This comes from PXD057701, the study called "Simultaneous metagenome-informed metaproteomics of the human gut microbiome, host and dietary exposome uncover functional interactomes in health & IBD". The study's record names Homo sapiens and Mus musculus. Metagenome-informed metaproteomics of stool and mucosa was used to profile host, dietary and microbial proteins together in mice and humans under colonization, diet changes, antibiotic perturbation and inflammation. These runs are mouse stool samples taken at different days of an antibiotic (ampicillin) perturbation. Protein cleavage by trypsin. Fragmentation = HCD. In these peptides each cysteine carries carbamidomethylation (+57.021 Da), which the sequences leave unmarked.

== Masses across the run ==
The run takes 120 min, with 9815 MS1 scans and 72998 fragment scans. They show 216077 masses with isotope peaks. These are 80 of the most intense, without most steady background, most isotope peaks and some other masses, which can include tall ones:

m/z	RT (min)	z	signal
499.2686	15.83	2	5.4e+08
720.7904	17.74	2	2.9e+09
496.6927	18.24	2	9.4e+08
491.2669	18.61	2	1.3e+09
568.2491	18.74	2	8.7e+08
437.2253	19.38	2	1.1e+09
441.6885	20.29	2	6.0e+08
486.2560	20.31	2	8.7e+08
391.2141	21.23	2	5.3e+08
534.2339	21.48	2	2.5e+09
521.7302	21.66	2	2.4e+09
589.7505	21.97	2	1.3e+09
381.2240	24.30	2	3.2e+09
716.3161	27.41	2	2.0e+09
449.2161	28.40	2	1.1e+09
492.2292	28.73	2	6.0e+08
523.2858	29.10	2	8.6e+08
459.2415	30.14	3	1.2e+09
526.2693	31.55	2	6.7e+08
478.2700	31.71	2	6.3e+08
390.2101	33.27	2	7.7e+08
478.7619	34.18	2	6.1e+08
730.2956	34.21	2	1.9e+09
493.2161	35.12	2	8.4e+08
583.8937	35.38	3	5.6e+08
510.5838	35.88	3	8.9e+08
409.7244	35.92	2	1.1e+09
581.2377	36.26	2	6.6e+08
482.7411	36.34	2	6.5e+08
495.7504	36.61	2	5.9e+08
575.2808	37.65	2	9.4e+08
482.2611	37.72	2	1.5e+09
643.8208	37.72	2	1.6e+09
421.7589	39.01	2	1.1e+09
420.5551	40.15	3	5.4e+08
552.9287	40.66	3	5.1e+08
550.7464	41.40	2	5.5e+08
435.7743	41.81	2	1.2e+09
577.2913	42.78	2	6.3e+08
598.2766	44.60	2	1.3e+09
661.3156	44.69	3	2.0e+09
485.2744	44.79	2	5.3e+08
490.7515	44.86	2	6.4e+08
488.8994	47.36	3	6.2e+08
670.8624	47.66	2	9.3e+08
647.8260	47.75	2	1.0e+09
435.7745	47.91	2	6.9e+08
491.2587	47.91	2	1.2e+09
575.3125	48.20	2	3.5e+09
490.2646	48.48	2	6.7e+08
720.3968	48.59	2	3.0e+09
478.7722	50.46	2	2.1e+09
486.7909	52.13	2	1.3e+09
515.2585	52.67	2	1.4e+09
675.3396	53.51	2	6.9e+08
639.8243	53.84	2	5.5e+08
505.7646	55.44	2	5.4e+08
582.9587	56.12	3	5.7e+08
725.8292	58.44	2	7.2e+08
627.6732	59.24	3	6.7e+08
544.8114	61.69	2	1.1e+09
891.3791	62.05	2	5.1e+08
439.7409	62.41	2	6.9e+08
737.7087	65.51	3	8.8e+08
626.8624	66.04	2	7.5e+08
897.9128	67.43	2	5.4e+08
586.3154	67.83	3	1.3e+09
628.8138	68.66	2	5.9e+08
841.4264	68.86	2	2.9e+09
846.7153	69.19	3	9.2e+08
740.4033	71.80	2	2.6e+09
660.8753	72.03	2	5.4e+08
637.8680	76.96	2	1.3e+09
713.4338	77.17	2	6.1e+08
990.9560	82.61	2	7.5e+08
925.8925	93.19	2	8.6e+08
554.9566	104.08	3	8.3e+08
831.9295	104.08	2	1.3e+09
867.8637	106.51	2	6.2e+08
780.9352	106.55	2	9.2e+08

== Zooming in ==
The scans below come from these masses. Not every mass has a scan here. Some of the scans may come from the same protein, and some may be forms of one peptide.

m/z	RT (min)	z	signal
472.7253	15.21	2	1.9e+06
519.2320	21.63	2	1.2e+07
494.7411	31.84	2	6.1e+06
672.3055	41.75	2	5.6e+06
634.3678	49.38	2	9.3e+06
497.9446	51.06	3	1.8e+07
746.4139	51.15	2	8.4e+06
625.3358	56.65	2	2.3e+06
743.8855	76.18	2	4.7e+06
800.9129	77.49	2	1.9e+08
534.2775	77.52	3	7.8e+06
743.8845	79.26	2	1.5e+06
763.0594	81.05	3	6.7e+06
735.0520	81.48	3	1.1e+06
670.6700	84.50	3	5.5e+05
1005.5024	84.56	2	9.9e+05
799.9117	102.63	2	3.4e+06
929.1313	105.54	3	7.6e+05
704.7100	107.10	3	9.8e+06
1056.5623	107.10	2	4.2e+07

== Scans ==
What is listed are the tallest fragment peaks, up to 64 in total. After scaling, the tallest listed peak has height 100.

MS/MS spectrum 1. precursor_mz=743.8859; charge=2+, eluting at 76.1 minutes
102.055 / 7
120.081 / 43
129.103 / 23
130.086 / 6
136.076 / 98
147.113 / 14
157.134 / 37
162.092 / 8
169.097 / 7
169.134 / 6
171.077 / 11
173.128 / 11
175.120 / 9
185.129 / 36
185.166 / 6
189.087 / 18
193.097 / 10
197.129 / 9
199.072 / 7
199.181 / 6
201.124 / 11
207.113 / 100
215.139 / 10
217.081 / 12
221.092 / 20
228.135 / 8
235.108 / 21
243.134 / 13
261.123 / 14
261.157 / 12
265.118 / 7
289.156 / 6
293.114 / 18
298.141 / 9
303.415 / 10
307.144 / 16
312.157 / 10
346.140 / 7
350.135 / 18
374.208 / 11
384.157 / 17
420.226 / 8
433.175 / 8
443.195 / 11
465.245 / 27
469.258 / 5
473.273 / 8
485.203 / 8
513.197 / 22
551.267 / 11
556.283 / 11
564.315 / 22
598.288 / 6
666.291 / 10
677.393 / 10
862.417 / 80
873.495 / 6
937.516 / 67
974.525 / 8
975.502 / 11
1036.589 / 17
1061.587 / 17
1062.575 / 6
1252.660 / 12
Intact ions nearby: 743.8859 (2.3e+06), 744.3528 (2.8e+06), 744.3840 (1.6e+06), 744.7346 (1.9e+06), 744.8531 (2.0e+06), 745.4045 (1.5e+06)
Fragment ions: 120.08 imm F | 129.10 y(1)-H2O | 130.09 y(1)-NH3 | 136.08 imm Y | 147.11 y(1) | 169.13 int. VP-CO | 173.13 int. TV-CO | 189.09 int. S[Formyl]T-CO | 197.13 int. VP | 199.07 int. S[Formyl]T-H2O | 201.12 int. TV | 207.11 a(2) | 217.08 int. S[Formyl]T | 235.11 b(2) | 261.12 int. PY | 261.16 y(2) | 350.14 b(3) | 374.21 int. PYI | 433.18 b(4)-H2O | 465.25 y(4) | 469.26 y(8)++ | 473.27 int. VPYI | 564.32 y(5) | 677.39 y(6) | 937.52 y(8) | 1036.59 y(9) | 1252.66 y(11)
Peptide: SFS[Formyl]TVPYIVGFNK (0.90)

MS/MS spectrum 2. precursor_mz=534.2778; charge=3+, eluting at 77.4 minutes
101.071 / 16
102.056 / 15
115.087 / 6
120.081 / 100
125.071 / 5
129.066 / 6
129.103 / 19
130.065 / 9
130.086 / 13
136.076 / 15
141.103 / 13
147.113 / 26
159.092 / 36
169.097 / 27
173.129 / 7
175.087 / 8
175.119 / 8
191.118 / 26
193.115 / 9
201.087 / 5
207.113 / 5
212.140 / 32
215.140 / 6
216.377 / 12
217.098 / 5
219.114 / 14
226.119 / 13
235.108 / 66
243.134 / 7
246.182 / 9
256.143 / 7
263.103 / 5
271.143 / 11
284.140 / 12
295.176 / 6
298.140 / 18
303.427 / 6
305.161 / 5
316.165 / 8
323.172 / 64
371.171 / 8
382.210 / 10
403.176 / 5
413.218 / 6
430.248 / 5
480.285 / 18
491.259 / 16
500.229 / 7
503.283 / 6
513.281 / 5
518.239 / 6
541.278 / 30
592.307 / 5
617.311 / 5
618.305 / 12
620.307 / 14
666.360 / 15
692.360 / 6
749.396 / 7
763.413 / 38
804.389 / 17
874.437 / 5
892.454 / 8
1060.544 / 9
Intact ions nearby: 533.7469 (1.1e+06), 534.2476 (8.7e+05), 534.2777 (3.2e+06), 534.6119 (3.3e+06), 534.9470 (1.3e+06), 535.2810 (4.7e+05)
Fragment ions: 101.07 imm Q | 102.06 imm E | 120.08 imm F | 129.10 y(1)-H2O | 130.09 y(1)-NH3 | 141.10 int. AP-CO | 147.11 y(1) | 159.09 imm W | 169.10 int. AP | 191.12 a(2) | 201.09 int. AE | 207.11 int. SF-CO | 217.10 int. SF-H2O | 219.11 b(2) | 226.12 int. PQ | 235.11 int. SF | 246.18 y(2) | 256.14 int. PW-CO | 284.14 int. PW | 298.14 int. PAE | 316.17 b(3) | 323.17 int. PPQ | 371.17 int. PWS | 382.21 y(6)++ | 413.22 b(4) | 480.29 y(4) | 491.26 int. PPQPA | 513.28 a(5) | 518.24 int. PWSF | 541.28 b(5) | 617.31 int. PWSFV | 620.31 int. PPQPAE | 666.36 y(5) | 763.41 y(6) | 874.44 y(7)-H2O | 892.45 y(7) | 1060.54 y(9)
Peptide: FAPPQPAEPWSFVK (0.99)

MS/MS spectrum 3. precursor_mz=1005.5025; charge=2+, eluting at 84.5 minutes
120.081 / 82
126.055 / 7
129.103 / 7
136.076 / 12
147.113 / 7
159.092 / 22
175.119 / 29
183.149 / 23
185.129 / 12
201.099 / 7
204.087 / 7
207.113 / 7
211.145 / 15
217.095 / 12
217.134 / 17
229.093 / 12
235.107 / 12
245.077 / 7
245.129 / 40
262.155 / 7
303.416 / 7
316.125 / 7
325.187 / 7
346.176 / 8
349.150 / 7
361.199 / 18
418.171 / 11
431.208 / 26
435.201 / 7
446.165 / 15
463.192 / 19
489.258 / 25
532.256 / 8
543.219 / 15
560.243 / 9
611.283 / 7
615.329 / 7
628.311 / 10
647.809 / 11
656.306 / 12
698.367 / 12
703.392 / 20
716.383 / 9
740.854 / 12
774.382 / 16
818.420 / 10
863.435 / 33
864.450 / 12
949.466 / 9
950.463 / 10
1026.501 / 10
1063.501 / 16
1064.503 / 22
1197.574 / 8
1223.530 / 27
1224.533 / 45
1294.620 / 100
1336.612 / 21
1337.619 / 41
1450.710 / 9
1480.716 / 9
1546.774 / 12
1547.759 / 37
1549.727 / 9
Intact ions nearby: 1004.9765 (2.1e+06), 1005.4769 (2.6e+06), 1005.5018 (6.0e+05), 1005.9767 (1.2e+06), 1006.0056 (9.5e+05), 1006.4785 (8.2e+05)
Fragment ions: 120.08 imm F | 136.08 imm Y | 159.09 imm W | 175.12 y(1) | 185.13 b(2) | 316.13 int. NSN | 325.19 int. PLN | 346.18 int. TPF | 431.21 int. PFW | 435.20 y(3)-NH3 | 532.26 int. TPFW | 647.81 y(11)++ | 698.37 b(6)-H2O | 716.38 b(6) | 740.85 y(12)++ | 863.44 y(7) | 1026.50 y(8) | 1197.57 y(10) | 1294.62 y(11) | 1480.72 y(12)
Peptide: IATPFWPGNYPLNSNYR (0.90)
Probably mixed in: FSNNPILCNMDTIQWR (2+), giving 235.11 b(2) | 349.15 b(3) | 361.20 y(2) | 463.19 b(4) | 489.26 y(3) | 703.39 y(5) | 818.42 y(6) | 1063.50 y(8) | 1223.53 y(9) | 1336.61 y(10)

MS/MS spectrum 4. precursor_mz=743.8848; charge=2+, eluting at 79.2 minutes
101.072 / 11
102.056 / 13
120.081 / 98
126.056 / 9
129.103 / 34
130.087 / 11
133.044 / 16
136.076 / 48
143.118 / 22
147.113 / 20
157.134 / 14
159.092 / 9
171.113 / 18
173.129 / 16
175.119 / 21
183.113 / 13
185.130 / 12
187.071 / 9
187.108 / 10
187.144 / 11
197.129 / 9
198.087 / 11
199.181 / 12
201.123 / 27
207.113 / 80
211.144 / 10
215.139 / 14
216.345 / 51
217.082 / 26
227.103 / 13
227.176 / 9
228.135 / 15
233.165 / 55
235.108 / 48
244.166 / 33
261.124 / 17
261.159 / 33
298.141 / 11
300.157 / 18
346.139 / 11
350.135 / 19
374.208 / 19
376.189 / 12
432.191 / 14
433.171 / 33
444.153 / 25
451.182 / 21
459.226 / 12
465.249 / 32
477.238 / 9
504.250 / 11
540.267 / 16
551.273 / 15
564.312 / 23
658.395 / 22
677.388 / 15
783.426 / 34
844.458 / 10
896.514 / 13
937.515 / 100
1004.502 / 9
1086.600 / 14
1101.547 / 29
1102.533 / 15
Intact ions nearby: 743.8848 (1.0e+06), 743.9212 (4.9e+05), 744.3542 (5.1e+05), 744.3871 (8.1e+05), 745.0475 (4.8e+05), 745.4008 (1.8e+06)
The same precursor as scan 1, but 3 min later. The peaks in common include scan 1's b(2), b(3), y(1), y(2), y(4), y(5) and y(8).
Fragment ions: 120.08 imm F | 129.10 y(1)-H2O | 130.09 y(1)-NH3 | 136.08 imm Y | 147.11 y(1) | 173.13 int. TV-CO | 183.11 int. TV-H2O | 197.13 int. VP | 201.12 int. TV | 207.11 a(2) | 217.08 int. S[Formyl]T | 235.11 b(2) | 261.12 int. PY | 261.16 y(2) | 350.14 b(3) | 374.21 int. PYI | 433.17 b(4)-H2O | 451.18 b(4) | 465.25 y(4) | 564.31 y(5) | 937.52 y(8) | 1004.50 b(9)-H2O
Peptide: SFS[Formyl]TVPYIVGFNK (0.75); or [Formyl]-SFSTVPYIVGFNK (0.15)
The site of the modification is ambiguous.

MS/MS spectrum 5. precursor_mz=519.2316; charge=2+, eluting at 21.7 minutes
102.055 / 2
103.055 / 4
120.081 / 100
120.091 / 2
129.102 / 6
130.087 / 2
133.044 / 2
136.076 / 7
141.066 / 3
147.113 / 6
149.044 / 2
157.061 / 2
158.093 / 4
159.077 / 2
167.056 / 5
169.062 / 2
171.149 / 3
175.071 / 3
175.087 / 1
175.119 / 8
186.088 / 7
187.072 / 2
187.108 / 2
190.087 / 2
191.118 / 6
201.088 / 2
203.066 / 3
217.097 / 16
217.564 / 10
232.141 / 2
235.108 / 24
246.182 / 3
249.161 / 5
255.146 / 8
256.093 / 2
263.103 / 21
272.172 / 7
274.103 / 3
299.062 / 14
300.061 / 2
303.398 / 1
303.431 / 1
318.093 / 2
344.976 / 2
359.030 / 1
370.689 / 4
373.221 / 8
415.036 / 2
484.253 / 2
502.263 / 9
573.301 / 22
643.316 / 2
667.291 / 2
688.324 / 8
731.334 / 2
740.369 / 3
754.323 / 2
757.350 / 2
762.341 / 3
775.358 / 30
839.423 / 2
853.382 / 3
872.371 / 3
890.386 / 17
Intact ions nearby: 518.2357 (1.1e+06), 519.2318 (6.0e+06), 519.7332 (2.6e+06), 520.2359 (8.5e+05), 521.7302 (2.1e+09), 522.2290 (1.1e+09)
Fragment ions: 102.06 imm E | 120.08 imm F | 158.09 y(1)-NH3 | 159.08 int. DA-CO | 175.07 int. DS-CO | 175.12 y(1) | 187.07 int. DA | 201.09 int. AE | 203.07 int. DS | 235.11 a(2) | 255.15 y(2)-NH3 | 256.09 int. SDA-H2O | 263.10 b(2) | 272.17 y(2) | 274.10 int. SDA | 318.09 int. DSD | 373.22 y(3) | 484.25 y(4)-H2O | 502.26 y(4) | 573.30 y(5) | 688.32 y(6) | 757.35 y(7)-H2O | 775.36 y(7) | 872.37 y(8)-H2O | 890.39 y(8)
Peptide: FDSDAETPR (0.99)

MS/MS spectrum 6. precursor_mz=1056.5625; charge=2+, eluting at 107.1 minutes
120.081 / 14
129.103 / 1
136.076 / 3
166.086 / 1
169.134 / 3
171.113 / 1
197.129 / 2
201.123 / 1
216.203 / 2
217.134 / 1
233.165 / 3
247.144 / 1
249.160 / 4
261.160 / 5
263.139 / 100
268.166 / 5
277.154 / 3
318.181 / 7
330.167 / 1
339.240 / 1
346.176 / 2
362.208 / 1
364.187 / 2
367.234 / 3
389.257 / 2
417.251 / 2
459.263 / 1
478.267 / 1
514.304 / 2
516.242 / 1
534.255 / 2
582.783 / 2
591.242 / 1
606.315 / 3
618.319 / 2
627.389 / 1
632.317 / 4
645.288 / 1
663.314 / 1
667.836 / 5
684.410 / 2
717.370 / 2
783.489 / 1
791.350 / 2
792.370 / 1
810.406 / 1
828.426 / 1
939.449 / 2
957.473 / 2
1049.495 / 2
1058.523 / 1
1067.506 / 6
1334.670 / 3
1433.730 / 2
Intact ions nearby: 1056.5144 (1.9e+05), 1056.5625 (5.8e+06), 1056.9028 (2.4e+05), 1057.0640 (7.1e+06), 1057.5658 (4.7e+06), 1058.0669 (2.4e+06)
Fragment ions: 120.08 imm F | 136.08 imm Y | 166.09 y(1) | 169.13 int. PV-CO | 171.11 int. VA | 197.13 int. PV | 201.12 int. IS | 233.17 int. FL-CO | 247.14 int. VF | 249.16 a(2) | 261.16 int. FL | 263.14 y(2) | 268.17 int. PVA | 277.15 b(2) | 318.18 int. AVF | 330.17 int. SLE | 346.18 b(3)-H2O | 362.21 y(3) | 364.19 b(3) | 367.23 int. PVAV | 417.25 int. VAVF | 459.26 b(4)-H2O | 514.30 int. PVAVF | 606.32 b(5) | 627.39 int. PVAVFL | 810.41 b(7) | 939.45 b(8) | 1049.50 b(9)-H2O | 1067.51 b(9) | 1334.67 b(12) | 1433.73 b(13)
Peptide: YISLEGFEQPVAVFLGVPF (0.99)

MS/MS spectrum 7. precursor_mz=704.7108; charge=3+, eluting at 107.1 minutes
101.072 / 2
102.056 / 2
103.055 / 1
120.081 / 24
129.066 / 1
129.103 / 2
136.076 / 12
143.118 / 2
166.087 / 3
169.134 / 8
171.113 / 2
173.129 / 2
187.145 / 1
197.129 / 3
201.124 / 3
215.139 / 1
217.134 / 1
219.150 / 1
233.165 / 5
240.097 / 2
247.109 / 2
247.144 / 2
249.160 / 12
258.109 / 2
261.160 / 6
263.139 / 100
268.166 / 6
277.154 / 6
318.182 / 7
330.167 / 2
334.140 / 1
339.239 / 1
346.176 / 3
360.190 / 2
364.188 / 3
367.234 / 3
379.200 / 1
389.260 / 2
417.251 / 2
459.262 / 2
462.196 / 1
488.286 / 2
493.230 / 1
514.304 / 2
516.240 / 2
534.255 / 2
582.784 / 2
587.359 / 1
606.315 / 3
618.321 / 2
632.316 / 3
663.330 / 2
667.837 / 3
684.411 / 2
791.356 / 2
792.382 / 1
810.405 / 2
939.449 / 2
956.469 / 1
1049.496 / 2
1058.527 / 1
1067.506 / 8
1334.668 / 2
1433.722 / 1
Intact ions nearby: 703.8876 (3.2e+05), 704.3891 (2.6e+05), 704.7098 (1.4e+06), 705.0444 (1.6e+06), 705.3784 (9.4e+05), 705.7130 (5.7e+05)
The same neutral mass as scan 6, in a different charge state and at about the same time. Shared peaks include scan 6's b(5), b(7), b(8), b(9), b(12), b(13), y(1) and y(2).
Fragment ions: 101.07 imm Q | 102.06 imm E | 120.08 imm F | 136.08 imm Y | 143.12 int. VA-CO | 166.09 y(1) | 169.13 int. PV-CO | 171.11 int. VA | 173.13 int. IS-CO | 197.13 int. PV | 201.12 int. IS | 219.15 int. VF-CO | 233.17 int. FL-CO | 240.10 int. EQ-H2O | 247.14 int. VF | 249.16 a(2) | 258.11 int. EQ | 261.16 int. FL | 263.14 y(2) | 268.17 int. PVA | 277.15 b(2) | 318.18 int. AVF | 330.17 int. SLE | 334.14 int. EGF | 346.18 b(3)-H2O | 364.19 b(3) | 367.23 int. PVAV | 417.25 int. VAVF | 459.26 b(4)-H2O | 462.20 int. GFEQ | 514.30 int. PVAVF | 606.32 b(5) | 663.33 b(6) | 810.41 b(7) | 939.45 b(8) | 1049.50 b(9)-H2O | 1067.51 b(9) | 1334.67 b(12) | 1433.72 b(13)
Peptide: YISLEGFEQPVAVFLGVPF (0.99)

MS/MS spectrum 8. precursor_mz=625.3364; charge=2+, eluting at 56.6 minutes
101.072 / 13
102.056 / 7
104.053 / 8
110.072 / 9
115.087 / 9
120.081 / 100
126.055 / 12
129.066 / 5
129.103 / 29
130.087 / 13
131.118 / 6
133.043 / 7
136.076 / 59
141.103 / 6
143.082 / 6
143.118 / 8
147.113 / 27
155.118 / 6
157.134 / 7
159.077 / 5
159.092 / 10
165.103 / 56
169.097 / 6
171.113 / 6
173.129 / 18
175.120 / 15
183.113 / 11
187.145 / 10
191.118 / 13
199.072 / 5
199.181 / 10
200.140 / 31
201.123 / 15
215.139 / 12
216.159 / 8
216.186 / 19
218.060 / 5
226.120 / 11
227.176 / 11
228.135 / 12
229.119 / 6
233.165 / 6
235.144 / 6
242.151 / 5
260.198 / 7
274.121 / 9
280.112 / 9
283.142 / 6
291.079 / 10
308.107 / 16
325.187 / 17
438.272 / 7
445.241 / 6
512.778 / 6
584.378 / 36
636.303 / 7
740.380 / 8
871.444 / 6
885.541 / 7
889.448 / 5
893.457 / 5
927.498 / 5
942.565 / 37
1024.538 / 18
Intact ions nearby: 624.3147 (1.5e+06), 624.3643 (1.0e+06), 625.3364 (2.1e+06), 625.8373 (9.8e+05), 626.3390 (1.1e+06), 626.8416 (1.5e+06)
Fragment ions: 101.07 imm Q | 120.08 imm F | 129.10 y(1)-H2O | 130.09 y(1)-NH3 | 133.04 imm C(cam) | 147.11 y(1) | 260.20 y(2) | 280.11 a(2) | 308.11 b(2) | 325.19 int. PQV | 438.27 int. LPQV | 584.38 y(5) | 885.54 y(8) | 942.57 y(9)
Peptide: FCGSTLPQVIK (0.99)

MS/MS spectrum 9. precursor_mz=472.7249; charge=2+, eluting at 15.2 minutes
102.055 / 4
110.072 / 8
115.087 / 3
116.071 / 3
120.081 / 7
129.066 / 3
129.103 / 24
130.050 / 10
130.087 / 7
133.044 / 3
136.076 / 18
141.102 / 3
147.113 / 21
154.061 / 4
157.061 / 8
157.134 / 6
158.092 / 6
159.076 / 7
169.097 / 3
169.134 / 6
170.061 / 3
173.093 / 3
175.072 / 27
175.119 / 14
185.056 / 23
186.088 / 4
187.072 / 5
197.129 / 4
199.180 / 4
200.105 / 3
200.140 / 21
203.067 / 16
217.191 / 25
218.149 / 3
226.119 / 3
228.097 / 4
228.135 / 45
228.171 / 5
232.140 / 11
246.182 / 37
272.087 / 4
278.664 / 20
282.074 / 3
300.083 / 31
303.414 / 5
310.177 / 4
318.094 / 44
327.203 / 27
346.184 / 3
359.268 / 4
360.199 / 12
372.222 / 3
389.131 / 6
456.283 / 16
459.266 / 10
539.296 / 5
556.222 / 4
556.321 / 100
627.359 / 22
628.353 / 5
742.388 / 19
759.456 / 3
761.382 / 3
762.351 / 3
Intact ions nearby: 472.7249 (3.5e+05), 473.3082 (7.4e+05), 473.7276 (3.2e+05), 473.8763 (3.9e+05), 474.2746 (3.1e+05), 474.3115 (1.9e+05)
Fragment ions: 141.10 int. AP-CO | 158.09 y(1)-NH3 | 159.08 int. DA-CO | 169.10 int. AP | 169.13 int. PV-CO | 175.07 a(2) | 175.12 y(1) | 185.06 b(2)-H2O | 186.09 int. QG | 187.07 int. DA | 197.13 int. PV | 200.14 int. VQ-CO | 203.07 b(2) | 228.14 int. VQ | 232.14 y(2) | 278.66 y(5)++ | 300.08 b(3)-H2O | 318.09 b(3) | 360.20 y(3) | 389.13 b(4) | 459.27 y(4) | 539.30 y(5)-NH3 | 556.32 y(5) | 627.36 y(6) | 742.39 y(7)
Peptide: DSDAPVQGR (0.99)

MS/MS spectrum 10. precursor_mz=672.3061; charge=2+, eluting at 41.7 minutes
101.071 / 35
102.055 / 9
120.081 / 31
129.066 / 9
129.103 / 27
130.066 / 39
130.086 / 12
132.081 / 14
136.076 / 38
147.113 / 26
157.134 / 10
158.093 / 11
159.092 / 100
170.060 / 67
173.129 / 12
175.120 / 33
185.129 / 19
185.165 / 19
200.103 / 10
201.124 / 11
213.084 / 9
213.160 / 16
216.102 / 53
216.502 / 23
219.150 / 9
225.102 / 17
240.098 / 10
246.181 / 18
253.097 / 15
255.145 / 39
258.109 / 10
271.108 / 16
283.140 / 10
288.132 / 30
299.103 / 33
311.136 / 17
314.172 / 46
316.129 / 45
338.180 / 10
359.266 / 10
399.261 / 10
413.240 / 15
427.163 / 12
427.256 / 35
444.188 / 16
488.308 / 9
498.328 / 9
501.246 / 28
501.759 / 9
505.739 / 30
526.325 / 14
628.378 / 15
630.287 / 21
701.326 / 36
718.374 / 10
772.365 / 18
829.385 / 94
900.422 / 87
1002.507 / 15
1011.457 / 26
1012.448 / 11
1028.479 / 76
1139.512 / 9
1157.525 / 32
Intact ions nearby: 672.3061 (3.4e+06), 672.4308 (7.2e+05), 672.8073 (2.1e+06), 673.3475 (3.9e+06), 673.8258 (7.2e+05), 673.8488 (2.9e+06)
Fragment ions: 101.07 imm Q | 102.06 imm E | 129.07 int. AG | 136.08 imm Y | 158.09 y(1)-NH3 | 159.09 imm W | 175.12 y(1) | 200.10 int. QA | 240.10 int. EQ-H2O | 258.11 int. EQ | 288.13 a(2) | 316.13 b(2) | 338.18 y(2) | 427.16 b(3)-NH3 | 444.19 b(3) | 501.25 y(3) | 505.74 y(9)-H2O++ | 630.29 y(4) | 701.33 y(5) | 772.37 y(6) | 829.39 y(7) | 900.42 y(8) | 1011.46 y(9)-NH3 | 1028.48 y(9) | 1139.51 y(10)-H2O | 1157.53 y(10)
Peptide: WEQAGAAEYYR (0.99)

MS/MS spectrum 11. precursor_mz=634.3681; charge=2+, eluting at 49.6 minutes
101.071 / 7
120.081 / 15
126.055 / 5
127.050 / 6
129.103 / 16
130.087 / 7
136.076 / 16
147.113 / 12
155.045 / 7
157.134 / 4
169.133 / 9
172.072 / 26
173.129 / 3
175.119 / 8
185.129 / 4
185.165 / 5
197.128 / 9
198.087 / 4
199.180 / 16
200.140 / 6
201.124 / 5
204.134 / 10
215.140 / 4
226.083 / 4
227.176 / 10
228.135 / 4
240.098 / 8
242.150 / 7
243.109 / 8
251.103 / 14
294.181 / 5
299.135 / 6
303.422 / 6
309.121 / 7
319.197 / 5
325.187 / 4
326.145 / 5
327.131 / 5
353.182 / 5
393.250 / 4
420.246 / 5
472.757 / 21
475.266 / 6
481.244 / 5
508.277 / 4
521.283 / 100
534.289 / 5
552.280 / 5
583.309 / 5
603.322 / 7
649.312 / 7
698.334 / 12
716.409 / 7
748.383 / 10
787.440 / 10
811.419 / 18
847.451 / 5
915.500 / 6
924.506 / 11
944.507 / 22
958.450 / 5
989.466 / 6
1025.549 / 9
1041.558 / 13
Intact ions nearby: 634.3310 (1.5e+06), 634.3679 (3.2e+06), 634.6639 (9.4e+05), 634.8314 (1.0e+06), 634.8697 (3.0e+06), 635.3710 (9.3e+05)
Fragment ions: 101.07 imm Q | 129.10 y(1)-H2O | 130.09 y(1)-NH3 | 147.11 y(1) | 199.18 a(2) | 204.13 y(2) | 227.18 b(2) | 294.18 int. PPV | 393.25 int. PPVV | 472.76 y(9)++ | 508.28 int. PPVVD | 521.28 y(10)++ | 534.29 y(5) | 649.31 y(6) | 748.38 y(7) | 847.45 y(8) | 944.51 y(9) | 1041.56 y(10)
Peptide: LLPPVVDTTQGK (0.99)

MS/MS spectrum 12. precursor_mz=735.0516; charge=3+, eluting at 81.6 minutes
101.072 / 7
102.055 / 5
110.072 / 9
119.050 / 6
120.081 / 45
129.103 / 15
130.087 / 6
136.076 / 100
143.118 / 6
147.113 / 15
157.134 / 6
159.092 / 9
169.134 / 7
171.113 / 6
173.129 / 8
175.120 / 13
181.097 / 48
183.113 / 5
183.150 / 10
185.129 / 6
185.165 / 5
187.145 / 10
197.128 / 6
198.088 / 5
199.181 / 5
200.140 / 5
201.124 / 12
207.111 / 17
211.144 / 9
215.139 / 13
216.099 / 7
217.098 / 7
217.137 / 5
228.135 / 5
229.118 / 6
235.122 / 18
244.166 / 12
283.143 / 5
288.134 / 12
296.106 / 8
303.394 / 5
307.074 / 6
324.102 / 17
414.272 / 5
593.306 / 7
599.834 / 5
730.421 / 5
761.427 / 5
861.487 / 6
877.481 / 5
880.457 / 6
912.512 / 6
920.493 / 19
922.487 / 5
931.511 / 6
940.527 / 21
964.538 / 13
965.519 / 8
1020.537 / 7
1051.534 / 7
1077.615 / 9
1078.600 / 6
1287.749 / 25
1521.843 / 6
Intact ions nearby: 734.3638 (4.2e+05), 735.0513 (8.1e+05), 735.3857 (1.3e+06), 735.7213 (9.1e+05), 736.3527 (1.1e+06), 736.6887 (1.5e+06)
Fragment ions: 110.07 imm H | 120.08 imm F | 136.08 imm Y | 157.13 int. AL-CO | 173.13 int. SL-CO | 175.12 y(1) | 183.11 int. SL-H2O | 183.15 int. LP-CO | 185.13 int. AL | 187.15 int. LT-CO | 197.13 int. LT-H2O | 201.12 int. SL | 211.14 int. LP | 215.14 int. LT | 296.11 a(2) | 324.10 b(2) | 730.42 y(7) | 761.43 y(14)++ | 861.49 y(16)++ | 877.48 y(8) | 931.51 y(18)-H2O++ | 940.53 y(18)++ | 964.54 y(9) | 1020.54 y(19)++ | 1077.62 y(10) | 1287.75 y(12) | 1521.84 y(14)
Peptide: YCGTSLPHPIISFGNALTVR (0.99)

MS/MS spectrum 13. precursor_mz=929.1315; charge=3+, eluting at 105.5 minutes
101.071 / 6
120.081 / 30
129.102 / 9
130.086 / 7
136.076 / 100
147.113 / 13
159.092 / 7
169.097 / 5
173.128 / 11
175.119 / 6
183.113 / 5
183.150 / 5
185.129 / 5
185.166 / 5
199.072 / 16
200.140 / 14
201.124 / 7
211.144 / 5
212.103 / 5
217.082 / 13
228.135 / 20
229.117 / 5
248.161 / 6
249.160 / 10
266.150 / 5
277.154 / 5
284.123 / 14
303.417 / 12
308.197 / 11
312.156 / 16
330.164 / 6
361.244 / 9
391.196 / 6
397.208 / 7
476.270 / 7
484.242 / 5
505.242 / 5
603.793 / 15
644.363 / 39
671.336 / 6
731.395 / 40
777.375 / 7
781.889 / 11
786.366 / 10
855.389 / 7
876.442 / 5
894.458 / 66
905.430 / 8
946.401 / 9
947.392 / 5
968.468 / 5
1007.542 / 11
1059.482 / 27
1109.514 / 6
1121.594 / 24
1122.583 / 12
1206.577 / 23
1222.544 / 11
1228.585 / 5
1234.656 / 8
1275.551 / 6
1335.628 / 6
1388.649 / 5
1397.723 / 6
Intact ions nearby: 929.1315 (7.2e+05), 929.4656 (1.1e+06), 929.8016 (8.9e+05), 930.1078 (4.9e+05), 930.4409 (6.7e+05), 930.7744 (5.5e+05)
Fragment ions: 120.08 imm F | 129.10 y(1)-H2O | 130.09 y(1)-NH3 | 136.08 imm Y | 147.11 y(1) | 169.10 int. PA | 173.13 int. SI-CO | 183.11 int. SI-H2O | 183.15 int. IP-CO | 199.07 b(2)-H2O | 200.14 int. LN-CO | 201.12 int. SI | 211.14 int. IP | 217.08 b(2) | 228.14 int. LN | 229.12 int. DL | 248.16 y(2) | 249.16 int. LY-CO | 277.15 int. LY | 284.12 int. PAD | 308.20 int. IPP | 312.16 b(3)-H2O | 330.16 b(3) | 361.24 y(3) | 391.20 int. YLN | 397.21 int. PADL | 476.27 y(4) | 644.36 y(6) | 671.34 int. PPLFSE | 731.40 y(7) | 876.44 y(8)-H2O | 894.46 y(8) | 1007.54 y(9) | 1121.59 y(10) | 1228.59 y(21)++ | 1234.66 y(11) | 1275.55 b(11) | 1388.65 b(12) | 1397.72 y(12)
Peptide: ESIPPLFSEDCLYLNIYSPADLTK (0.99)

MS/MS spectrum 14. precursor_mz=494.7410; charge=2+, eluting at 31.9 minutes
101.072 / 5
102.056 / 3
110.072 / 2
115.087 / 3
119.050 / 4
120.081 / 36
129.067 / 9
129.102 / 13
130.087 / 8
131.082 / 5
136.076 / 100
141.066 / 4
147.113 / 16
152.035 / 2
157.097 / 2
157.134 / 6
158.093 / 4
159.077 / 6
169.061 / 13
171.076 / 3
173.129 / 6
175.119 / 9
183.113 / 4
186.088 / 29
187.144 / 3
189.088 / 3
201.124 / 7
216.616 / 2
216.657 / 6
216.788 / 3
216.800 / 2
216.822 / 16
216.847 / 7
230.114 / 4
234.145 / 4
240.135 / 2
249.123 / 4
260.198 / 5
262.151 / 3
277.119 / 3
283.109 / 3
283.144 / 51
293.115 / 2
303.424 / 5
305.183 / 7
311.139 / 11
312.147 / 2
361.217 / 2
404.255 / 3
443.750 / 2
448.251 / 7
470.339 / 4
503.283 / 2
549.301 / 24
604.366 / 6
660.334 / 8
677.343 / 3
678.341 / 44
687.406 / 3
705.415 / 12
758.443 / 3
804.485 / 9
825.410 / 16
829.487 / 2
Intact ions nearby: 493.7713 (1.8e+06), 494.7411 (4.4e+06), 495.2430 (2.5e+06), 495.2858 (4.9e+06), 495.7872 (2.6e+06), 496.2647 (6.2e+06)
Fragment ions: 102.06 imm E | 120.08 imm F | 136.08 imm Y | 158.09 y(1)-NH3 | 171.08 int. TS-H2O | 175.12 y(1) | 189.09 int. TS | 249.12 int. FE-CO | 262.15 y(2) | 277.12 int. FE | 283.14 a(2) | 311.14 b(2) | 361.22 y(3) | 448.25 y(4) | 549.30 y(5) | 660.33 y(6)-H2O | 678.34 y(6) | 825.41 y(7)
Peptide: YFETSVSR (0.99)

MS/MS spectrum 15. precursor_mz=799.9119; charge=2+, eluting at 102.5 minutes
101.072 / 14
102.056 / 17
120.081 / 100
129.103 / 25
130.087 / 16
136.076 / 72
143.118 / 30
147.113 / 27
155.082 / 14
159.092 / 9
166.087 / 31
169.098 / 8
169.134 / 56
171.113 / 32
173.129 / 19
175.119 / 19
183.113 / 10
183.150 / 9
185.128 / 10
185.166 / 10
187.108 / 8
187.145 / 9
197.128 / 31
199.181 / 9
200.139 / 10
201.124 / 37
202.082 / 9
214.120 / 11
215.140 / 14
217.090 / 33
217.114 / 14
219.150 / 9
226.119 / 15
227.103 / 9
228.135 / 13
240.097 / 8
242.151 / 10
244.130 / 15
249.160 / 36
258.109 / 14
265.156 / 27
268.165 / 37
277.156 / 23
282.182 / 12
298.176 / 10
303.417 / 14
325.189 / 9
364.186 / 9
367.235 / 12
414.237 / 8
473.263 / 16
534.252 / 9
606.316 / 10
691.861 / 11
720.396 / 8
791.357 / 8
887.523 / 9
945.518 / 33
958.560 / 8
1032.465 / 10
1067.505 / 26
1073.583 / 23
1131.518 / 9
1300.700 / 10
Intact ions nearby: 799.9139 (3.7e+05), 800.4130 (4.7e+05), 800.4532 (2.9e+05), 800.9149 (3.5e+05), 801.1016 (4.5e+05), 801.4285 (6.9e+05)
Against scan 6, this peptide measures about 513.30 Da lighter. The peaks in common include that scan's b(2), b(3), b(5), b(9) and y(1).
Fragment ions: 101.07 imm Q | 102.06 imm E | 120.08 imm F | 136.08 imm Y | 166.09 y(1) | 249.16 a(2) | 265.16 y(2) | 268.17 int. PVA | 277.16 b(2) | 325.19 int. QPV | 364.19 b(3) | 367.24 int. PVAV | 606.32 b(5) | 1067.51 b(9)
Peptide: YISLEGFEQPVAVF (0.80)

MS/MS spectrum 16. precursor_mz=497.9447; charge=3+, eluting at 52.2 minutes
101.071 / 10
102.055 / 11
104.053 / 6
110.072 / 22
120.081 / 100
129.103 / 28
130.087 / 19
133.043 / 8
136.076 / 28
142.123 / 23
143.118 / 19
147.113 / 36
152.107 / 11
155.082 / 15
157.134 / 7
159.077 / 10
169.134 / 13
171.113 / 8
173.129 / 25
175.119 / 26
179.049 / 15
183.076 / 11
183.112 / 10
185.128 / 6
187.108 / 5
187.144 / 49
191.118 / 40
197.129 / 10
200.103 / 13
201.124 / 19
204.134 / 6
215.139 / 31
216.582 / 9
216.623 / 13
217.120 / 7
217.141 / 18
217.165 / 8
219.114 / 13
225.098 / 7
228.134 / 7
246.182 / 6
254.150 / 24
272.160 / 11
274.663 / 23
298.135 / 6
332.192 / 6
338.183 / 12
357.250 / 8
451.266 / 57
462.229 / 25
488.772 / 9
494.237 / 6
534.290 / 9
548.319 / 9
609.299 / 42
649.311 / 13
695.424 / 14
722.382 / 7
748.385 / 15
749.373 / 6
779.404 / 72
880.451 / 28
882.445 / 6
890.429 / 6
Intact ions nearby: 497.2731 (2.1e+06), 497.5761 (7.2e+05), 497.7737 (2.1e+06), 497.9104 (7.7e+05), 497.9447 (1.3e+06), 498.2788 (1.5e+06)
Relative to scan 11, the neutral mass is about 224.09 Da heavier. Shared peaks include scan 11's y(1), y(2), y(5), y(6) and y(7). Moved by the same mass: scan 11's b(2) to 451.27 (b(4) here).
Fragment ions: 101.07 imm Q | 110.07 imm H | 129.10 y(1)-H2O | 130.09 y(1)-NH3 | 147.11 y(1) | 187.11 y(2)-NH3 | 204.13 y(2) | 225.10 b(2) | 274.66 b(5)++ | 332.19 y(3) | 338.18 b(3) | 451.27 b(4) | 534.29 y(5) | 548.32 b(5) | 649.31 y(6) | 748.39 y(7)
Peptide: HSLLPPVVDTTQGK (0.99)

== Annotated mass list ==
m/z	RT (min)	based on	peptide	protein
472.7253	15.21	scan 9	DSDAPVQGR	Cubn
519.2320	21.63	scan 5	FDSDAETPR	H2-Q10
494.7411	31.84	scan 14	YFETSVSR	H2-Q10
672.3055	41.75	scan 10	WEQAGAAEYYR	H2-Q10 (or a close relative)
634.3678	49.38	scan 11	LLPPVVDTTQGK	Ces1c
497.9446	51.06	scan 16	HSLLPPVVDTTQGK	Ces1c
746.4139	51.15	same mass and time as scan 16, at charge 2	HSLLPPVVDTTQGK	Ces1c
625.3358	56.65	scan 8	FCGSTLPQVIK	Cubn
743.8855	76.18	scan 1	SFS[Formyl]TVPYIVGFNK	a variant or close relative of Ces1c
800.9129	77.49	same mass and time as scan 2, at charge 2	FAPPQPAEPWSFVK	Ces1c (or a close relative)
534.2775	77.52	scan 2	FAPPQPAEPWSFVK	Ces1c (or a close relative)
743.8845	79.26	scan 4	SFS[Formyl]TVPYIVGFNK (site uncertain)	a variant or close relative of Ces1c
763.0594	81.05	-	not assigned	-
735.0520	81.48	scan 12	YCGTSLPHPIISFGNALTVR	Cubn
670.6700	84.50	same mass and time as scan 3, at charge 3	IATPFWPGNYPLNSNYR	Cubn
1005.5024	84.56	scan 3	IATPFWPGNYPLNSNYR	Cubn
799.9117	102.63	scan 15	YISLEGFEQPVAVF (uncertain)	Ces1c, if the peptide is right
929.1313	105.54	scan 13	ESIPPLFSEDCLYLNIYSPADLTK	a variant or close relative of Ces1c
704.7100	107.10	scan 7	YISLEGFEQPVAVFLGVPF	Ces1c
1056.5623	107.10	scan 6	YISLEGFEQPVAVFLGVPF	Ces1c

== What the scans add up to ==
- Scans 1, 2, 4, 6, 7, 11, 13 and 16: 6 peptides of Carboxylesterase 1C (Ces1c, P23953, Mus musculus) or of its close relatives. Scan 15 may belong here too.
- Scans 3, 8, 9 and 12: 4 peptides of Cubilin (Cubn, Q9JLB4, Mus musculus). These scans cover residues 1687-1715, 1863-1879 and 3112-3122 of its 3623 residues.
- Scans 5, 10 and 14: 3 peptides of H-2 class I histocompatibility antigen, Q10 alpha chain (H2-Q10, P01898, Mus musculus). These scans cover residues 31-38, 60-68 and 171-181 of its 325 residues. 1 of the peptides could also come from a close relative.